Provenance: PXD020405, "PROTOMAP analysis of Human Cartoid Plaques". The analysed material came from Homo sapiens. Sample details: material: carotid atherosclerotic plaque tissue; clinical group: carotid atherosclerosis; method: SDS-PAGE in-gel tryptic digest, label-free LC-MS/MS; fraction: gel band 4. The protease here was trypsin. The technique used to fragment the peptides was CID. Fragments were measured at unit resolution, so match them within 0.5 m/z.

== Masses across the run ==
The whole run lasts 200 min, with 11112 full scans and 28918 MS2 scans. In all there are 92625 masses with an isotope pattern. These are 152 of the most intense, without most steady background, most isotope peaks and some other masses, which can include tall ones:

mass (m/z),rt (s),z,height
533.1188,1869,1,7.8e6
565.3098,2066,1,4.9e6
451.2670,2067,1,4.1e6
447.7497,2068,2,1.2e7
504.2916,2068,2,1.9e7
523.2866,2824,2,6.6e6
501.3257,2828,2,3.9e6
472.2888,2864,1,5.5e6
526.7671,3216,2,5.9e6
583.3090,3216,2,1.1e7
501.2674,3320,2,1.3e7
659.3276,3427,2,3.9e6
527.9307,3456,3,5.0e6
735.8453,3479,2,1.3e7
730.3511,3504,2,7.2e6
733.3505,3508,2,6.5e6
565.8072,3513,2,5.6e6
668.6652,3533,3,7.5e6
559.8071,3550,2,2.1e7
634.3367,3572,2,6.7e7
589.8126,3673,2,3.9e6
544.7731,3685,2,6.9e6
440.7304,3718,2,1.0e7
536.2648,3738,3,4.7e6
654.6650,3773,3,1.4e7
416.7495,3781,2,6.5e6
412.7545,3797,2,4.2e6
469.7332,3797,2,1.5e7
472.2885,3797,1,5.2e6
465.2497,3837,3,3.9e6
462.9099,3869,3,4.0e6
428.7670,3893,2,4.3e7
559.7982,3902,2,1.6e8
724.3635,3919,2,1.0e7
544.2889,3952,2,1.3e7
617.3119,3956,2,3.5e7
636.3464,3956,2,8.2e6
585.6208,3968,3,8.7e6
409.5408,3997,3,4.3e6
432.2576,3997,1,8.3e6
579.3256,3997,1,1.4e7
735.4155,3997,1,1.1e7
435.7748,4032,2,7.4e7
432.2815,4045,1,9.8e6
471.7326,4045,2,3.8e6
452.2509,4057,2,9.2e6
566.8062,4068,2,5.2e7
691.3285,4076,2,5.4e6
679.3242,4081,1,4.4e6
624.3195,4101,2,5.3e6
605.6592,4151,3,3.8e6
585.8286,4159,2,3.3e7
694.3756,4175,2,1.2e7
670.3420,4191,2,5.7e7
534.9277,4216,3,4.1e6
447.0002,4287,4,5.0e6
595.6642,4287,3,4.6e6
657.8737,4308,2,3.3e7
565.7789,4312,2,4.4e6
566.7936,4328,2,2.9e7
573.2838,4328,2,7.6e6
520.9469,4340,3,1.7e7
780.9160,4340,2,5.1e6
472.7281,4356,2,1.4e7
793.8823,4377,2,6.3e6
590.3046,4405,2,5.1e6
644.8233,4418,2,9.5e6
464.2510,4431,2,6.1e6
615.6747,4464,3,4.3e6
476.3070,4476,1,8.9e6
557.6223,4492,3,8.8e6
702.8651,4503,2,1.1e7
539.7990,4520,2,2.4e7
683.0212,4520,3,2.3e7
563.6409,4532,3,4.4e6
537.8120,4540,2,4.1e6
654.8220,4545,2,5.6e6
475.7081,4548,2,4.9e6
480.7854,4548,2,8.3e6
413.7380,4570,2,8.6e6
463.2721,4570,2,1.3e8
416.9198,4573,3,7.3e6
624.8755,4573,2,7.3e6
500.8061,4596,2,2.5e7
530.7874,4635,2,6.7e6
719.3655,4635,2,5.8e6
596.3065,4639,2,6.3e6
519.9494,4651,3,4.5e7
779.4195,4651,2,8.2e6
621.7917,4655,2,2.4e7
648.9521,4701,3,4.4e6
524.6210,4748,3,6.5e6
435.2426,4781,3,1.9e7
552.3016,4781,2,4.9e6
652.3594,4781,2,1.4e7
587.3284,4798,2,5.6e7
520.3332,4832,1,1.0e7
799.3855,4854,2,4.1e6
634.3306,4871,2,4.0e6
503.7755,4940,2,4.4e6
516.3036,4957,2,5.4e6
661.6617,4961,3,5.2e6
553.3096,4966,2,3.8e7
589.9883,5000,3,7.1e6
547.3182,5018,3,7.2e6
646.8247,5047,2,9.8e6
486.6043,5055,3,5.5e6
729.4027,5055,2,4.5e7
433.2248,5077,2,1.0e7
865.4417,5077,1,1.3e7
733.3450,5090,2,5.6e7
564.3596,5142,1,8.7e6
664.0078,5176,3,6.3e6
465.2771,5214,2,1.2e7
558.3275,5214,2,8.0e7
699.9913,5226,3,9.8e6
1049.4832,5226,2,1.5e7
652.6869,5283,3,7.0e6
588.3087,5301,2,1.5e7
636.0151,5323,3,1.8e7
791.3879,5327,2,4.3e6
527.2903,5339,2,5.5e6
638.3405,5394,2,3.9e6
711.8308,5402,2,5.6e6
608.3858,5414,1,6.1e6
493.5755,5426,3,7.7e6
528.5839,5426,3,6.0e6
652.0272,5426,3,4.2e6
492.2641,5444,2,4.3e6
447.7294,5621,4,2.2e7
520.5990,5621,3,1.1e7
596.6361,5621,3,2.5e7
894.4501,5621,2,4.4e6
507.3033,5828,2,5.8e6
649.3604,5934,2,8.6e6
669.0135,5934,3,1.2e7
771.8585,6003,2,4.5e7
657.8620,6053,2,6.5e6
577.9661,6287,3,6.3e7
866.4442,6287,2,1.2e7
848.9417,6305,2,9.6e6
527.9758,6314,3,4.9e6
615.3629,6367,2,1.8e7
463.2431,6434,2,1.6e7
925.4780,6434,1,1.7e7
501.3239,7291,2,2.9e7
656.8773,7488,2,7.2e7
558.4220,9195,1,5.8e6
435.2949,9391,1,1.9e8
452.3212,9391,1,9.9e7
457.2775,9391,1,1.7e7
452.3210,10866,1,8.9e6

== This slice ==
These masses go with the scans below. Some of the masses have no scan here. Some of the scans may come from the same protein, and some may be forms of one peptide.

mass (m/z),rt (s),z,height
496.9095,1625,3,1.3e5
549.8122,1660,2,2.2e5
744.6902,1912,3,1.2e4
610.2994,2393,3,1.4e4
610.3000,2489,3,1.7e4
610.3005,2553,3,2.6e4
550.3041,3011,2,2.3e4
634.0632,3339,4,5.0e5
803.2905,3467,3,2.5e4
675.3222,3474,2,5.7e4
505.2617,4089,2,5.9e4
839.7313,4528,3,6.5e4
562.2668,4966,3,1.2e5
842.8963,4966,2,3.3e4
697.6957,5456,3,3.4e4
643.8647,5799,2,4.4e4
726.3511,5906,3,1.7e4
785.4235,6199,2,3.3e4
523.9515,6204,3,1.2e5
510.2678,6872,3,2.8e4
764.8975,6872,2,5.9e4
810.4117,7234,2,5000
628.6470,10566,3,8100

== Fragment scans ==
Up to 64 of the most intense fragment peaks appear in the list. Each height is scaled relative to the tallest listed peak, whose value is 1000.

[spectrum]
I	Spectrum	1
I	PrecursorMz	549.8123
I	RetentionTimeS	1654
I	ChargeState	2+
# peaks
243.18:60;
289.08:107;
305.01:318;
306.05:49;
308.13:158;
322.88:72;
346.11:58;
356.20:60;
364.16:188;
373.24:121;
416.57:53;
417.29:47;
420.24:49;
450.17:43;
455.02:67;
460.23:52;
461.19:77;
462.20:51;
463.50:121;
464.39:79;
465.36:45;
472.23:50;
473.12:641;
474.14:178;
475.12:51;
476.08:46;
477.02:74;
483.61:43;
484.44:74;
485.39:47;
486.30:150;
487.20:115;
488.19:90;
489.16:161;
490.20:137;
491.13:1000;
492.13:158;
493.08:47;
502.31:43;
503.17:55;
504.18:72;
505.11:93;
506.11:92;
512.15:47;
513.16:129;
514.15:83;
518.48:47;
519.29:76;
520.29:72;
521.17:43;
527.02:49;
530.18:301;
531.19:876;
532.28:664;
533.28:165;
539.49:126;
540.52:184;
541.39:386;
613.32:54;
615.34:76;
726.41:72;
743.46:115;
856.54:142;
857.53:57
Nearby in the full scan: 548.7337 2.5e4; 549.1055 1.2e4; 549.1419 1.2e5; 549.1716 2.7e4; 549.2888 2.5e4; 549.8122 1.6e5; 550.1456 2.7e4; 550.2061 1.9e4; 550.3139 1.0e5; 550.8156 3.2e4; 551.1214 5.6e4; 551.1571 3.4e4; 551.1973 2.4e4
Candidate: NQLKELPEK
Assignment confidence: 0.99
Fragment ions: 373.24 (y3), 486.30 (y4), 615.34 (y5), 308.13 (y5²⁺), 743.46 (y6), 856.54 (y7), 243.18 (b2), 484.44 (b4), 613.32 (b5), 857.53 (y7+i)

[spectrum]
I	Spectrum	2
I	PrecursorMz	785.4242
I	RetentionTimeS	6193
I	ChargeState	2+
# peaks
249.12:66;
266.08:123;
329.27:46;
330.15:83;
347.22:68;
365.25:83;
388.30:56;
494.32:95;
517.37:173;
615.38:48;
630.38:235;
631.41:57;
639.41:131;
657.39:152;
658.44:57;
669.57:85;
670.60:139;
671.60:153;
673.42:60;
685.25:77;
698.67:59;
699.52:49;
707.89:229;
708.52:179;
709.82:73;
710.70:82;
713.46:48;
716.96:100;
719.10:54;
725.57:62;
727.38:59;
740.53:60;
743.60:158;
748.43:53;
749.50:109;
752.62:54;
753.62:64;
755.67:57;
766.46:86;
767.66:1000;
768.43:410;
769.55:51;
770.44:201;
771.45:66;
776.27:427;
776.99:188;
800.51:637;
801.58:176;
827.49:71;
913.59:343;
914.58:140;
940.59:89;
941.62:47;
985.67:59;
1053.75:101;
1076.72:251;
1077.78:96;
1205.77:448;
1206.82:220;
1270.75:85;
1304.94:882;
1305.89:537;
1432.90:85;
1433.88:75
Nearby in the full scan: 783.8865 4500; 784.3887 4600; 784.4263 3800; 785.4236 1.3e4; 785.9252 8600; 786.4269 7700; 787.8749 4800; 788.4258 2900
Candidate: HQVEYLGLLENVR
Assignment confidence: 0.99
Fragment ions: 388.30 (y3), 517.37 (y4), 630.38 (y5), 743.60 (y6), 800.51 (y7), 913.59 (y8), 1076.72 (y9), 1205.77 (y10), 1304.94 (y11), 1432.90 (y12), 716.96 (y12²⁺), 266.08 (b2), 365.25 (b3), 494.32 (b4), 657.39 (b5), 770.44 (b6), 827.49 (b7), 940.59 (b8), 1053.75 (b9), 725.57 (y6-H2O), 249.12 (b2-NH3), 347.22 (b3-H2O), 639.41 (b5-H2O), 776.27 (p-H2O²⁺), 631.41 (y5+i), 658.44 (b5+i), 771.45 (b6+i), 801.58 (y7+i), 914.58 (y8+i), 941.62 (b8+i), 1077.78 (y9+i), 1206.82 (y10+i), 1305.89 (y11+i), 1433.88 (y12+i)

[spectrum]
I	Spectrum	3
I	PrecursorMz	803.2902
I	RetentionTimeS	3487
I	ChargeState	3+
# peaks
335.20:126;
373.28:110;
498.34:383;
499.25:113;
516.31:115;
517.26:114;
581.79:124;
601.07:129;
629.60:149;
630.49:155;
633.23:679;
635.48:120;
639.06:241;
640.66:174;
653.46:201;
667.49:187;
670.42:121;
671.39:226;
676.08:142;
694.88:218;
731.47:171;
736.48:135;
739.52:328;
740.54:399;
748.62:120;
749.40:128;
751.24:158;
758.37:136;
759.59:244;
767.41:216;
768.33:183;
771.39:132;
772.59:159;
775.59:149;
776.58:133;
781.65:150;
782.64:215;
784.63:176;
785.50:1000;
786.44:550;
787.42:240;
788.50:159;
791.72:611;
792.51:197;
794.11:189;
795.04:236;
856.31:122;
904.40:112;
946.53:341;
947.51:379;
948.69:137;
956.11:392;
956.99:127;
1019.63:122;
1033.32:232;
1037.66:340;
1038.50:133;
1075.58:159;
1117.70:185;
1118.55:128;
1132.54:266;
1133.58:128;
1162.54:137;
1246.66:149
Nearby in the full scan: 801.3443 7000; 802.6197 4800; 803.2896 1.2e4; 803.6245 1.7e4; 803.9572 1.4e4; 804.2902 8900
Candidate: HC[+57.0215]E[+14.0157]C[+57.0215]STDEVNSEDM[+15.9949]DAYC[+57.0215]R
Assignment confidence: 0.55
Alternative assignments: HC[+57.0215]EC[+57.0215]STD[+14.0157]EVNSEDM[+15.9949]DAYC[+57.0215]R, 0.25
The peaks do not settle the modification site.
Fragment ions (best match): 335.20 (y2), 498.34 (y3), 946.53 (y7), 1075.58 (y8), 1162.54 (y9), 581.79 (y9²⁺), 639.06 (y10²⁺), 1033.32 (b8), 1132.54 (b9), 1246.66 (b10), 667.49 (b11²⁺), 956.11 (b16²⁺), 1037.66 (b17²⁺), 1117.70 (b18²⁺), 771.39 (b6-H2O), 904.40 (b7 or y15²⁺), 499.25 (y3+i), 1133.58 (b9+i)

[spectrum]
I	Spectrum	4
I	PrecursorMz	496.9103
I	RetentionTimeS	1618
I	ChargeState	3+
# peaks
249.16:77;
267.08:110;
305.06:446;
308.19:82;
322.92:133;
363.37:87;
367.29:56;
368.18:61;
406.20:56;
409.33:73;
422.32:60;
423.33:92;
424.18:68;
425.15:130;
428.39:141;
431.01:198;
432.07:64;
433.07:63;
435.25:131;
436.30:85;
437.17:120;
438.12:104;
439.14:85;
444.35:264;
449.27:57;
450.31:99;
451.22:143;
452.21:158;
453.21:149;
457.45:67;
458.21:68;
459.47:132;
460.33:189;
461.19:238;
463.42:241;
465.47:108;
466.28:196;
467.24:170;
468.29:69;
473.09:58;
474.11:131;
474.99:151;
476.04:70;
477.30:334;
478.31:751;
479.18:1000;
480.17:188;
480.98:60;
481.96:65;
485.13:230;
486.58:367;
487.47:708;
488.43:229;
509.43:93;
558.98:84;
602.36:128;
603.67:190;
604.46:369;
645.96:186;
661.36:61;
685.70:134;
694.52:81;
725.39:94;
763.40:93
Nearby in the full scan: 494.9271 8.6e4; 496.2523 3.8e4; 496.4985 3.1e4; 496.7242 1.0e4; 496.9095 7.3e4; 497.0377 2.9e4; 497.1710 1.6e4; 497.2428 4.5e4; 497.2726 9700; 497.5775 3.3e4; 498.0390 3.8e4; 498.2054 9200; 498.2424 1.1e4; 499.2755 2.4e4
Candidate: none found

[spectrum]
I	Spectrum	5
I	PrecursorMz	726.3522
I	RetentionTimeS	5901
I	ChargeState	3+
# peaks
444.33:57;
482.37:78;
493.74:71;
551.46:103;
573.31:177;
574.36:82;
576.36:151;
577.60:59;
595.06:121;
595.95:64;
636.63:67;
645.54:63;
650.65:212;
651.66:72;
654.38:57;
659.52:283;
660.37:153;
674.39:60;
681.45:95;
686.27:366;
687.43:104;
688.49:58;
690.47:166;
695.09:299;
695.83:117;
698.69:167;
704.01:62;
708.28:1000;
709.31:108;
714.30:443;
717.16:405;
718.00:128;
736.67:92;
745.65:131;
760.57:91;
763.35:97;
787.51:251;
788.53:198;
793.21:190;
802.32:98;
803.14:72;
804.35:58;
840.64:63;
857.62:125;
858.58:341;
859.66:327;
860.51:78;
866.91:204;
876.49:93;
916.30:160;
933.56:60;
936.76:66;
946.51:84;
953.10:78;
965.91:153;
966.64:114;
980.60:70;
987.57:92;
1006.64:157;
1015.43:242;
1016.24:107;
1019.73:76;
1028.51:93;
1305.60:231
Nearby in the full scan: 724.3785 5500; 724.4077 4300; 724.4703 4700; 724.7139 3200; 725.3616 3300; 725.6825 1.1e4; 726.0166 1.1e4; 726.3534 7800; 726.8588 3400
Candidate: QFHC[+57.0215]ISVDSSSNQLPSSKR
Assignment confidence: 0.90
Fragment ions: 1305.60 (y12), 573.31 (b4), 686.27 (b5), 987.57 (b8), 802.32 (b14²⁺)

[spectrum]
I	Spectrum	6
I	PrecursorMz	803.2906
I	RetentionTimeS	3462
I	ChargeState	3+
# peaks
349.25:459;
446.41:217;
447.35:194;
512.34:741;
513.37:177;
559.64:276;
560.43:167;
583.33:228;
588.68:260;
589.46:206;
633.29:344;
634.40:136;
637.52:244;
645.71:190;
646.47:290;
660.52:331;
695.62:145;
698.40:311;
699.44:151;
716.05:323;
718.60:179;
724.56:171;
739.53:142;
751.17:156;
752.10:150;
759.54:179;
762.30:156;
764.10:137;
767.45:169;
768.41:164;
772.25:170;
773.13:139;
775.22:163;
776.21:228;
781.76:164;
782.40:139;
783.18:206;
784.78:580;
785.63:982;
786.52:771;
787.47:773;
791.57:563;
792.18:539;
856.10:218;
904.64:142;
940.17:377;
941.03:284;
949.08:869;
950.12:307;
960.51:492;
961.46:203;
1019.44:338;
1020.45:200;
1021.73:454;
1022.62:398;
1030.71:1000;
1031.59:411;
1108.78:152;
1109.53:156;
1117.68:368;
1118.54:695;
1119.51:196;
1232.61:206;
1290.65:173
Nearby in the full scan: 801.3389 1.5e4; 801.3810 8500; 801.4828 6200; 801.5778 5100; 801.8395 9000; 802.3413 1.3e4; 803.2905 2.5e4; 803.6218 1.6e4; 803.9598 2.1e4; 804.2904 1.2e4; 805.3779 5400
Candidate: HC[+57.0215]EC[+57.0215]STDEVNSEDM[+15.9949]DAYC[+71.0371]R
Assignment confidence: 0.90
Fragment ions: 349.25 (y2), 512.34 (y3), 583.33 (y4), 698.40 (y5), 960.51 (y7), 588.68 (y9²⁺), 1290.65 (y10), 645.71 (y10²⁺), 695.62 (y11²⁺), 775.22 (b6), 1019.44 (b8), 1118.54 (b9), 1232.61 (b10), 660.52 (b11²⁺), 782.40 (b13²⁺), 856.10 (b14²⁺), 949.08 (b16²⁺), 1030.71 (b17²⁺), 1117.68 (b18²⁺), 716.05 (b12-H2O²⁺), 904.64 (b15-H2O²⁺), 513.37 (y3+i), 699.44 (y5+i), 961.46 (y7+i), 1020.45 (b8+i), 1119.51 (b9+i)

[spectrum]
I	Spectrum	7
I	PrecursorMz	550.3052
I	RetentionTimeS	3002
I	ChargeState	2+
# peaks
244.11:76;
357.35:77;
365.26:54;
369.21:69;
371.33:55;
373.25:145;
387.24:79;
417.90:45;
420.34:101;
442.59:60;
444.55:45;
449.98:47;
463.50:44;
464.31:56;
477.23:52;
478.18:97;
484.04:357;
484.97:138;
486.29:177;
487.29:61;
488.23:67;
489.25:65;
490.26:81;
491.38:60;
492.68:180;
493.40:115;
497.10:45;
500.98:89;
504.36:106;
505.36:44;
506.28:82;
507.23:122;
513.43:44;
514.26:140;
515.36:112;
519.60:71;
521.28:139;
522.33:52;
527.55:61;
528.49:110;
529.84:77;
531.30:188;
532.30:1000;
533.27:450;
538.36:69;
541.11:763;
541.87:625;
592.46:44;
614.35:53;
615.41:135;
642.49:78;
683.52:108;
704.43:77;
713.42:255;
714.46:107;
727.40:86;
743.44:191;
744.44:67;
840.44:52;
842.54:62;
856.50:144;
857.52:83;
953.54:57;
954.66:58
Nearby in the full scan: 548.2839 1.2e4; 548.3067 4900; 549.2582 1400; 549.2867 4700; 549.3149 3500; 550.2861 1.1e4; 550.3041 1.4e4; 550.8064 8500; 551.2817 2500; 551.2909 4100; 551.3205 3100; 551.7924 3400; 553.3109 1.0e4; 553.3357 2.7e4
Compared with scan 1, this peptide measures about 0.99 Da heavier. The peaks in common include scan 1's y3, y4, y5, y6 and y7.
Candidate: N[+0.9840]QLKELPEK
Assignment confidence: 0.90
Alternative assignments: NQ[+0.9840]LKELPEK, 0.10
The peaks do not settle the modification site.
Fragment ions (best match): 373.25 (y3), 486.29 (y4), 615.41 (y5), 743.44 (y6), 856.50 (y7), 244.11 (b2), 614.35 (b5), 727.40 (b6), 953.54 (b8), 541.11 (p-H2O²⁺), 487.29 (y4+i), 744.44 (y6+i), 857.52 (y7+i)

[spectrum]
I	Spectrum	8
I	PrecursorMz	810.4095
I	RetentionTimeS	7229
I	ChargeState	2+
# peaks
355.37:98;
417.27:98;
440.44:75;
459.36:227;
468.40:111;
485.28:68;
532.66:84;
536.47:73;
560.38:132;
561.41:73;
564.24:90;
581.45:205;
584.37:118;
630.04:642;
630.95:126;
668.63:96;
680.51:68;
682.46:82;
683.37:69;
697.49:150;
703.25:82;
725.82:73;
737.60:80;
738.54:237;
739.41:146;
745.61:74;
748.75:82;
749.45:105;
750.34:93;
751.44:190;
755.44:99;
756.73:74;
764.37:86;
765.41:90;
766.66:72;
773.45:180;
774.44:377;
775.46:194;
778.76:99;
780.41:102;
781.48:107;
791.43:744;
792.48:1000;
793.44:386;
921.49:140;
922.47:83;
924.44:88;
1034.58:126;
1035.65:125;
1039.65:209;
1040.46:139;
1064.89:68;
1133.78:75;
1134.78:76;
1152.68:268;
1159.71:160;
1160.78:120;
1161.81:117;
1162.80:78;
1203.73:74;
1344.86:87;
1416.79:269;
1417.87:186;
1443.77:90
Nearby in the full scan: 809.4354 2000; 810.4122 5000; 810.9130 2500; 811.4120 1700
Candidate: GIIAILDDAC[+71.0371]M[+15.9949]NVGK
Assignment confidence: 0.75
Fragment ions: 417.27 (y4), 564.24 (y5), 738.54 (y6), 924.44 (y8), 1039.65 (y9), 1152.68 (y10), 725.82 (y13²⁺), 355.37 (b4), 468.40 (b5), 581.45 (b6), 1203.73 (b11), 1416.79 (b13), 792.48 (y7-NH3), 1134.78 (y10-H2O), 440.44 (a5), 739.41 (y6+i), 793.44 (y7-NH3+i), 1040.46 (y9+i), 1417.87 (b13+i)

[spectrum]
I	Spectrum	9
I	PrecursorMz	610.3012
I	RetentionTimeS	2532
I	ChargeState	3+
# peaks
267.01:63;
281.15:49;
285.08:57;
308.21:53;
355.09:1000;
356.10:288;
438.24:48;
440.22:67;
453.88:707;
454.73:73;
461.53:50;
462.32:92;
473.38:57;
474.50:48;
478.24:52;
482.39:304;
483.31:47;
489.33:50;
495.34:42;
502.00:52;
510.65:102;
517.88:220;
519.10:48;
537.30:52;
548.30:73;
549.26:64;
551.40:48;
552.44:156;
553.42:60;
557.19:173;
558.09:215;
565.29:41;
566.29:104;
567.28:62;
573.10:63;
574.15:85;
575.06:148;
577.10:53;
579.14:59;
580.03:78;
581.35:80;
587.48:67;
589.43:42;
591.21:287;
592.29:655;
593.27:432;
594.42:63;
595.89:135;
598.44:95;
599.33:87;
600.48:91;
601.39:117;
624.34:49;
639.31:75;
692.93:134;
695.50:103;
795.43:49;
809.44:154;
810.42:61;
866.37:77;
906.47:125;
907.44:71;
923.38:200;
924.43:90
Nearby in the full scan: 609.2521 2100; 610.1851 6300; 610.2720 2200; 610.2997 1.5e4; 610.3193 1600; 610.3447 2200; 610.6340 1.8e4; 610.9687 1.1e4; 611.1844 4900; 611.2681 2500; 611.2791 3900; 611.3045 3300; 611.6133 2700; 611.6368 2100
Candidate: VGP[+15.9949]P[+15.9949]GPSGNAGPP[+15.9949]GPP[+15.9949]GPAGK
Assignment confidence: 0.30
Alternative assignments: VGPP[+15.9949]GP[+15.9949]SGNAGPP[+15.9949]GPP[+15.9949]GPAGK, 0.05
The peaks do not settle the modification site.
Fragment ions (best match): 639.31 (y7), 809.44 (y9), 906.47 (y10), 453.88 (y10²⁺), 482.39 (y11²⁺), 517.88 (y12²⁺), 575.06 (y13²⁺), 695.50 (y16²⁺), 440.22 (b5), 537.30 (b6), 624.34 (b7), 795.43 (b9), 866.37 (b10), 923.38 (b11), 462.32 (b11²⁺), 510.65 (b12²⁺), 595.89 (b14²⁺), 810.42 (y9+i), 907.44 (y10+i), 924.43 (b11+i)

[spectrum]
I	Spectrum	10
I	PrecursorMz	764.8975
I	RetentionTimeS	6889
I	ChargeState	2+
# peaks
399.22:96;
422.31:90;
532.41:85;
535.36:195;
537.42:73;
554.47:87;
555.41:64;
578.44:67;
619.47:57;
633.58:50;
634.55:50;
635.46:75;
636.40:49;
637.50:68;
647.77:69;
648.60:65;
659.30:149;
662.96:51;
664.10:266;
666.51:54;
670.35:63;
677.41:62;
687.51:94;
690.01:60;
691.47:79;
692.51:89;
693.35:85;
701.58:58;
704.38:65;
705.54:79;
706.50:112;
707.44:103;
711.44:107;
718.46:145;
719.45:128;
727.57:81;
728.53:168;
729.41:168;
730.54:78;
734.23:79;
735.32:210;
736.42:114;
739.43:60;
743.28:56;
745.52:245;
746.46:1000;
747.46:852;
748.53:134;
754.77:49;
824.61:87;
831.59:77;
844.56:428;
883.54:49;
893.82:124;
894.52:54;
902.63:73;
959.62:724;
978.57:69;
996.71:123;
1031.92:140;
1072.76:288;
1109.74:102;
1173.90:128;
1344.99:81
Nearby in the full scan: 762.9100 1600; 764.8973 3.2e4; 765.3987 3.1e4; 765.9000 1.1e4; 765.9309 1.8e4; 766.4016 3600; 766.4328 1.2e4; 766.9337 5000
Candidate: PDDAVEALADSLGKK
Assignment confidence: 0.90
Fragment ions: 532.41 (y5), 718.46 (y7), 831.59 (y8), 902.63 (y9), 659.30 (y13²⁺), 399.22 (b4), 701.58 (y7-NH3), 670.35 (a7)

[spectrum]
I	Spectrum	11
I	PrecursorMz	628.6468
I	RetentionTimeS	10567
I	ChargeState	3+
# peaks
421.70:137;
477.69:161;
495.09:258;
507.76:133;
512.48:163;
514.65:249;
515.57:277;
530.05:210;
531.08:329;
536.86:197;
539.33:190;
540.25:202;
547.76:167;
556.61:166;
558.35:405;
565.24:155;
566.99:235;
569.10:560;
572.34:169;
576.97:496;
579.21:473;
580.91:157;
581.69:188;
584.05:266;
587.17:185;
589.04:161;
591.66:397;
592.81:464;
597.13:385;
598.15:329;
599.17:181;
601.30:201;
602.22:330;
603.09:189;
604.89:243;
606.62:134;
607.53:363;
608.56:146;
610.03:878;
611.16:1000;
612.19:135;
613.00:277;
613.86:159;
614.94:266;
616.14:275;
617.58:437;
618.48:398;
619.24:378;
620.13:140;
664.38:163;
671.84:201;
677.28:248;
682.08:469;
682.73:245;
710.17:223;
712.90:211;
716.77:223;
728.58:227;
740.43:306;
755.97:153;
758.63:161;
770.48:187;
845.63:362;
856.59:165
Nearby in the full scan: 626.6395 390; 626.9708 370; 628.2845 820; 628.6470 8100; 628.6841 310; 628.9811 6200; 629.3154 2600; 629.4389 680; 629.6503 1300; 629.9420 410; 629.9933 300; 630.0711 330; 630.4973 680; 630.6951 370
Candidate: GHP[+15.9949]GPP[+15.9949]GPP[+15.9949]GEQGLP[+15.9949]GLAGK
Assignment confidence: 0.20
Alternative assignments: GHPGPP[+15.9949]GP[+15.9949]P[+15.9949]GEQGLP[+15.9949]GLAGK, 0.05
The peaks do not settle the modification site.
Fragment ions (best match): 558.35 (y6), 728.58 (y8), 856.59 (y9), 845.63 (y18²⁺), 579.21 (b12²⁺), 607.53 (b13²⁺)

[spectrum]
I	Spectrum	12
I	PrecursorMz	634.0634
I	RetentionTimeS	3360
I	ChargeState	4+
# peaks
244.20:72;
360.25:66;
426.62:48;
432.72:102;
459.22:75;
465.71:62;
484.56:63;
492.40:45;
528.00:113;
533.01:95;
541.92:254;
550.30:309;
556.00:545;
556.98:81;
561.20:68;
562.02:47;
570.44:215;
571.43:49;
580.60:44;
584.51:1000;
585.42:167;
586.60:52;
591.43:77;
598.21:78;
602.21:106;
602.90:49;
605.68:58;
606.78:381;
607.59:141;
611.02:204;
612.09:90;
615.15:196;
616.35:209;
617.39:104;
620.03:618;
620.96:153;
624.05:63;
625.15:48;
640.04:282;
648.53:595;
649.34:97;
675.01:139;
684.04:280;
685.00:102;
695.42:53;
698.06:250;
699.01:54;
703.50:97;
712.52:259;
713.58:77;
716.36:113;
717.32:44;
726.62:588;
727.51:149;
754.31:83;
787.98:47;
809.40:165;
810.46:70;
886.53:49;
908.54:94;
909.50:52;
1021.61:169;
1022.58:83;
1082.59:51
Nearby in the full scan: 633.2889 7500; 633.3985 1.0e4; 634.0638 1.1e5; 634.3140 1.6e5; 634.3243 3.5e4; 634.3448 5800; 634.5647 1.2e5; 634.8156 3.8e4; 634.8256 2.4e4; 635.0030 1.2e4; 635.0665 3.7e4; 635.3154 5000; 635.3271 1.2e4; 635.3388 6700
Candidate: GDTGAKGEP[+15.9949]GPVGVQGPP[+15.9949]GPAGEEGKR
Assignment confidence: 0.55
Alternative assignments: GDTGAKGEP[+15.9949]GPVGVQGPPGP[+15.9949]AGEEGKR, 0.10
The peaks do not settle the modification site.
Fragment ions (best match): 360.25 (y3), 556.00 (y11²⁺), 584.51 (y12²⁺), 648.53 (y13²⁺), 432.72 (y13³⁺), 698.06 (y14²⁺), 726.62 (y15²⁺), 550.30 (y17³⁺), 606.78 (y19³⁺), 754.31 (y24³⁺), 716.36 (b8), 886.53 (b10), 492.40 (b11²⁺), 1082.59 (b12), 541.92 (b12²⁺), 570.44 (b13²⁺), 620.03 (b14²⁺), 684.04 (b15²⁺), 712.52 (b16²⁺), 611.02 (b14-H2O²⁺), 703.50 (b16-H2O²⁺), 717.32 (b8+i)

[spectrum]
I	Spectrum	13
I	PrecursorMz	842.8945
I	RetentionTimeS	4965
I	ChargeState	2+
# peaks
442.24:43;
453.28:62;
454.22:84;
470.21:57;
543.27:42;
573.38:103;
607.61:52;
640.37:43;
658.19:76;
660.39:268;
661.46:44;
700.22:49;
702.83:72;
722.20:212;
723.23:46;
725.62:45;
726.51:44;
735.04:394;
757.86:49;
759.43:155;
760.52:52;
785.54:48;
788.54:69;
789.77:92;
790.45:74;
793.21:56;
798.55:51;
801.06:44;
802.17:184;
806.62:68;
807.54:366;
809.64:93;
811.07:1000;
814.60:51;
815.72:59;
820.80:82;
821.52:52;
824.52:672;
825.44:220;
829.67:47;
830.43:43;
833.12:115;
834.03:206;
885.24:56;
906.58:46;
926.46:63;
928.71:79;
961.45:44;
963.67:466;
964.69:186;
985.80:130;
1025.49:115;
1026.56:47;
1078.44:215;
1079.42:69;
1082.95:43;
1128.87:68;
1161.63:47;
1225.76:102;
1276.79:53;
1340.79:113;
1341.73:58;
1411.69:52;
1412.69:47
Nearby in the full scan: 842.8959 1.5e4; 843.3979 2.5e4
Candidate: TDKDM[+15.9949]DGFVSGLEVR
Assignment confidence: 0.99
Fragment ions: 573.38 (y5), 660.39 (y6), 759.43 (y7), 906.58 (y8), 454.22 (y8²⁺), 963.67 (y9), 1078.44 (y10), 1225.76 (y11), 1340.79 (y12), 735.04 (y13²⁺), 722.20 (b6), 926.46 (b8), 1025.49 (b9), 1411.69 (b13), 442.24 (b4-H2O), 834.03 (p-H2O²⁺), 661.46 (y6+i), 723.23 (b6+i), 760.52 (y7+i), 964.69 (y9+i), 1026.56 (b9+i), 1079.42 (y10+i), 1341.73 (y12+i), 1412.69 (b13+i)

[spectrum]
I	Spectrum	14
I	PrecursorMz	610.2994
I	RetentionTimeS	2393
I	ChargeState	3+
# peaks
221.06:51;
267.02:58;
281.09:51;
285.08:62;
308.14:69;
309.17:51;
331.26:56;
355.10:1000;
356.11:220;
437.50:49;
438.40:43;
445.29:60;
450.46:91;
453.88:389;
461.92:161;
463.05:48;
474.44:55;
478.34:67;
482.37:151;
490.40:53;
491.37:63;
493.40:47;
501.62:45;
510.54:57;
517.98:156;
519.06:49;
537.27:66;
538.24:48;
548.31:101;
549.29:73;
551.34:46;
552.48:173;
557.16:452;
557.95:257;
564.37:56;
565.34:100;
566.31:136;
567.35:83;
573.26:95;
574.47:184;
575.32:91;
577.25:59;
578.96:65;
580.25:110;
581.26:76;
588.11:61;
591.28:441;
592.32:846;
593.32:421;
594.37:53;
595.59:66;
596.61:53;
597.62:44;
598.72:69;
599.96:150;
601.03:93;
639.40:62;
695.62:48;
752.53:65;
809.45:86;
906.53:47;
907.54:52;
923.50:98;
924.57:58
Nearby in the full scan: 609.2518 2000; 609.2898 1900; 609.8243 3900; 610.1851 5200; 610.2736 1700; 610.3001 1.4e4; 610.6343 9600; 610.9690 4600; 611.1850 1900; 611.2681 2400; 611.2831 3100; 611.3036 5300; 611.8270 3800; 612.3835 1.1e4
Candidate: VGP[+15.9949]P[+15.9949]GPSGNAGPP[+15.9949]GPP[+15.9949]GPAGK
Assignment confidence: 0.20
Alternative assignments: VGPP[+15.9949]GP[+15.9949]SGNAGPP[+15.9949]GPP[+15.9949]GPAGK, 0.10
The peaks do not settle the modification site.
Fragment ions (best match): 639.40 (y7), 809.45 (y9), 906.53 (y10), 453.88 (y10²⁺), 482.37 (y11²⁺), 517.98 (y12²⁺), 537.27 (b6), 923.50 (b11), 355.10 (y4-NH3 or a4), 924.57 (b11+i)

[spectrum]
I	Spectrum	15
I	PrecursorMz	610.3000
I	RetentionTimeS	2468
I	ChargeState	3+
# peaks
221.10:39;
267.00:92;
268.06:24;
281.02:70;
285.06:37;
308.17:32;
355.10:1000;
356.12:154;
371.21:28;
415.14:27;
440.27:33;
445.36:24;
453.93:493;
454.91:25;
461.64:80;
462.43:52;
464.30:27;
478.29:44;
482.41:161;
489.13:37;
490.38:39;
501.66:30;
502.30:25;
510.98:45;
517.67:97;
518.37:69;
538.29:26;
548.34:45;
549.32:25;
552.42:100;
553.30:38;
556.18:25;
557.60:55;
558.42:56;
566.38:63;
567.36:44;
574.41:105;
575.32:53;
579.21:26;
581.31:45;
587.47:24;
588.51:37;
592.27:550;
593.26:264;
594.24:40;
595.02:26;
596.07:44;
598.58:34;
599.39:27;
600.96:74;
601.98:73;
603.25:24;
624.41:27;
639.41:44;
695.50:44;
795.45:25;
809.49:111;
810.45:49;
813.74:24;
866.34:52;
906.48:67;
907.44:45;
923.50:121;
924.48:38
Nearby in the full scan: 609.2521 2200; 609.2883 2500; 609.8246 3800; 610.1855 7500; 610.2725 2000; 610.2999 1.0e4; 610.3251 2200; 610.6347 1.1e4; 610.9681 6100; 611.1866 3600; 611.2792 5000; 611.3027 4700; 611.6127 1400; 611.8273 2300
Candidate: VGP[+15.9949]P[+15.9949]GPSGNAGPP[+15.9949]GPP[+15.9949]GPAGK
Assignment confidence: 0.25
Alternative assignments: VGP[+15.9949]P[+15.9949]GPSGNAGPP[+15.9949]GPPGP[+15.9949]AGK, 0.05
The peaks do not settle the modification site.
Fragment ions (best match): 639.41 (y7), 809.49 (y9), 453.93 (y10²⁺), 482.41 (y11²⁺), 517.67 (y12²⁺), 440.27 (b5), 624.41 (b7), 795.45 (b9), 866.34 (b10), 923.50 (b11), 355.10 (y4-NH3 or a4), 810.45 (y9+i), 924.48 (b11+i)

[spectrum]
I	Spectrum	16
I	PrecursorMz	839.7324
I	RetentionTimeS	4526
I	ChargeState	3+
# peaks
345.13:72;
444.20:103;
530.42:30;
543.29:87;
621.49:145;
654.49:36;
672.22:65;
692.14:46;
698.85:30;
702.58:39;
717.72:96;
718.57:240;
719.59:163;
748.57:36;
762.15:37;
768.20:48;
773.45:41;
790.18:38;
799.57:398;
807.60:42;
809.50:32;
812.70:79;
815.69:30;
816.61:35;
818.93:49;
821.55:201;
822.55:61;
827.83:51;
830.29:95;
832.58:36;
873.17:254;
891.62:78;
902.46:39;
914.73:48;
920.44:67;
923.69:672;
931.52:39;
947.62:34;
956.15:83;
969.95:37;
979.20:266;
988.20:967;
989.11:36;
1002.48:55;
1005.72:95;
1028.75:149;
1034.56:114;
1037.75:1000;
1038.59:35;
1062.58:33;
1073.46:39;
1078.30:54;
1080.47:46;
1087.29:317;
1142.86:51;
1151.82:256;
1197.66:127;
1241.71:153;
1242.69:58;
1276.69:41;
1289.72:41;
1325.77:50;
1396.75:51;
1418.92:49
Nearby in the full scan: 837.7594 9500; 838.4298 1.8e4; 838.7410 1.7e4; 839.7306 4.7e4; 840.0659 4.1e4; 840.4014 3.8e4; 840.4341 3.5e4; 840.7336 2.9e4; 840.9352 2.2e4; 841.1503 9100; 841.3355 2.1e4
Candidate: SQEVVETM[+15.9949]C[+57.0215]PVPAAATSNVHM[+15.9949]VK
Assignment confidence: 0.99
Fragment ions: 530.42 (y4), 830.29 (y7), 931.52 (y8), 1002.48 (y9), 1073.46 (y10), 1241.71 (y12), 621.49 (y12²⁺), 799.57 (y15²⁺), 873.17 (y16²⁺), 923.69 (y17²⁺), 988.20 (y18²⁺), 1037.75 (y19²⁺), 1087.29 (y20²⁺), 1151.82 (y21²⁺), 345.13 (b3), 444.20 (b4), 543.29 (b5), 672.22 (b6), 773.45 (b7), 920.44 (b8), 1080.47 (b9), 1276.69 (b11), 979.20 (y18-H2O²⁺), 1028.75 (y19-H2O²⁺), 902.46 (b8-H2O), 1242.69 (y12+i)

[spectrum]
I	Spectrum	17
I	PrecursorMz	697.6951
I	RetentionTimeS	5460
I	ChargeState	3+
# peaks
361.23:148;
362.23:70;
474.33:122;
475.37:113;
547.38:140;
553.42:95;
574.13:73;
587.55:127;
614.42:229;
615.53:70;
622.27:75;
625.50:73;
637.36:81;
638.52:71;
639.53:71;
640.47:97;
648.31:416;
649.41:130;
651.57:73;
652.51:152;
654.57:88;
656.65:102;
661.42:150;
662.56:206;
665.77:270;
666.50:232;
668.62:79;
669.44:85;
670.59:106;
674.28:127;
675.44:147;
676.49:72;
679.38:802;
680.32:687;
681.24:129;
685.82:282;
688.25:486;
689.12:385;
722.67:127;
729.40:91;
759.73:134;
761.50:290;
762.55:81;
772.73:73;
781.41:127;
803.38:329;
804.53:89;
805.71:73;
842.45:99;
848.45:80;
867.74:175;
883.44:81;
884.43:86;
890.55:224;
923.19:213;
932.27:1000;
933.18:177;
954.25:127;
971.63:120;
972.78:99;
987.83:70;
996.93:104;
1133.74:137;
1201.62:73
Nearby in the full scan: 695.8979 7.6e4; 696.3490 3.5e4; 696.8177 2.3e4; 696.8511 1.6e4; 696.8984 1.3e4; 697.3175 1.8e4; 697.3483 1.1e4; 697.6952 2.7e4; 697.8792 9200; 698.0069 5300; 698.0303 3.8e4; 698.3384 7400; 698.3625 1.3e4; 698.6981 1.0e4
Candidate: VEEESITKGDLELTTVAEK
Assignment confidence: 0.99
Fragment ions: 547.38 (y5), 648.31 (y6), 761.50 (y7), 890.55 (y8), 652.51 (y12²⁺), 759.73 (y14²⁺), 803.38 (y15²⁺), 867.74 (y16²⁺), 932.27 (y17²⁺), 996.93 (y18²⁺), 574.13 (b5), 1201.62 (b11), 665.77 (b12²⁺), 722.67 (b13²⁺), 669.44 (b6-H2O), 649.41 (y6+i), 762.55 (y7+i)

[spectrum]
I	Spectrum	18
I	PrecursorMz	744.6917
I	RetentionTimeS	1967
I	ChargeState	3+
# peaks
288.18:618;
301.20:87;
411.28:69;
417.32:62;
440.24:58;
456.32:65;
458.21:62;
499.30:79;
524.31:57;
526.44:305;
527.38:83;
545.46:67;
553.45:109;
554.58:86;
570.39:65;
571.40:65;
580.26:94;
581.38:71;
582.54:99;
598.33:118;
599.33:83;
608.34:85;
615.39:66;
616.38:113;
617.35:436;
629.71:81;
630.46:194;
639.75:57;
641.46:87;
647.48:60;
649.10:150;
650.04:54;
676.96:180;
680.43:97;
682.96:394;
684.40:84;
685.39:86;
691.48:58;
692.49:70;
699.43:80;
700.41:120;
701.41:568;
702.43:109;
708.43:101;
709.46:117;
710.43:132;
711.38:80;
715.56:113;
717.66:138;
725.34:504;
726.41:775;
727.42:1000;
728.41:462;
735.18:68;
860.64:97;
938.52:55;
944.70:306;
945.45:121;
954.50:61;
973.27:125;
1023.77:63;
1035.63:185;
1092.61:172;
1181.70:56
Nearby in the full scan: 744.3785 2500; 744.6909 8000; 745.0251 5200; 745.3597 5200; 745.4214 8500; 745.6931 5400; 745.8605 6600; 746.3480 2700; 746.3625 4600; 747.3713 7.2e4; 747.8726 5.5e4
Candidate: unknown

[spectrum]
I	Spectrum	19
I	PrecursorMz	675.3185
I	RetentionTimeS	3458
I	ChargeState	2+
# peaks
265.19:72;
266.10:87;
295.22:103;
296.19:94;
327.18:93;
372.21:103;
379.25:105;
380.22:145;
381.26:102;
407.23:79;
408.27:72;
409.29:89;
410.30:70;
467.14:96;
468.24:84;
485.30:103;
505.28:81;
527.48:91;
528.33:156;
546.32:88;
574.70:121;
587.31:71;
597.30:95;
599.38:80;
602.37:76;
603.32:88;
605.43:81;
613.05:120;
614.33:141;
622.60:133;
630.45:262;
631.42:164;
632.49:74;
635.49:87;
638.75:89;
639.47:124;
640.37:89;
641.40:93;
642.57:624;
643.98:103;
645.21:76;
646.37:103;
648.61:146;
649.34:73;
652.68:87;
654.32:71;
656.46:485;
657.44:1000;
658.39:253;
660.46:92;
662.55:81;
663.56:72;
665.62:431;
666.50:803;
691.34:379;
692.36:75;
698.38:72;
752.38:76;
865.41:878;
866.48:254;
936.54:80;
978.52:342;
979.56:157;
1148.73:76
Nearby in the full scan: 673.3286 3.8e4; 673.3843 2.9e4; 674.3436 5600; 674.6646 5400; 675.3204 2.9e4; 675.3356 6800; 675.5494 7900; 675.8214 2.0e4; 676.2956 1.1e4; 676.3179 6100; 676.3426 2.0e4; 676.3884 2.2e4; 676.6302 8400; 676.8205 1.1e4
Candidate: no confident match

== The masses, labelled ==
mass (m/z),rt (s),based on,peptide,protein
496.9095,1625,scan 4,unknown,-
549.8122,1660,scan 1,NQLKELPEK,DCN
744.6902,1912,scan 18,unknown,-
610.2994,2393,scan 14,VGP[+15.9949]P[+15.9949]GPSGNAGPP[+15.9949]GPP[+15.9949]GPAGK (only a guess),"COL1A1, if the peptide is right"
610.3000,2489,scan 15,VGP[+15.9949]P[+15.9949]GPSGNAGPP[+15.9949]GPP[+15.9949]GPAGK (only a guess),"COL1A1, if the peptide is right"
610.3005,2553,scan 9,VGP[+15.9949]P[+15.9949]GPSGNAGPP[+15.9949]GPP[+15.9949]GPAGK (only a guess),"COL1A1, if the peptide is right"
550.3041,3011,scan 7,N[+0.9840]QLKELPEK (site uncertain),DCN
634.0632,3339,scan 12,GDTGAKGEP[+15.9949]GPVGVQGPP[+15.9949]GPAGEEGKR (uncertain),"COL1A1, if the peptide is right"
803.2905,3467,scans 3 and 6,HC[+57.0215]EC[+57.0215]STDEVNSEDM[+15.9949]DAYC[+71.0371]R,ITGB1
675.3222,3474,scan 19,unknown,-
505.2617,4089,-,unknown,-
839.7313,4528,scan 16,SQEVVETM[+15.9949]C[+57.0215]PVPAAATSNVHM[+15.9949]VK,KANK2
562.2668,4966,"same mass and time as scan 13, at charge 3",TDKDM[+15.9949]DGFVSGLEVR,EPS15
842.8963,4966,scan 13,TDKDM[+15.9949]DGFVSGLEVR,EPS15
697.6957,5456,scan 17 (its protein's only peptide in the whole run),VEEESITKGDLELTTVAEK,CLIP2 (rests on one peptide)
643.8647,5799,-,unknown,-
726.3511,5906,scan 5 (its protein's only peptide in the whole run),QFHC[+57.0215]ISVDSSSNQLPSSKR,GSX1 (rests on one peptide)
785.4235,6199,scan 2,HQVEYLGLLENVR,MYO1D
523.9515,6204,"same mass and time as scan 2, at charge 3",HQVEYLGLLENVR,MYO1D
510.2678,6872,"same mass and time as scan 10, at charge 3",PDDAVEALADSLGKK,CAST
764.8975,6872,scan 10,PDDAVEALADSLGKK,CAST
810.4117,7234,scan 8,GIIAILDDAC[+71.0371]M[+15.9949]NVGK (uncertain),"MYO1D, if the peptide is right"
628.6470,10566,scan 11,GHP[+15.9949]GPP[+15.9949]GPP[+15.9949]GEQGLP[+15.9949]GLAGK (only a guess),"COL5A1, if the peptide is right"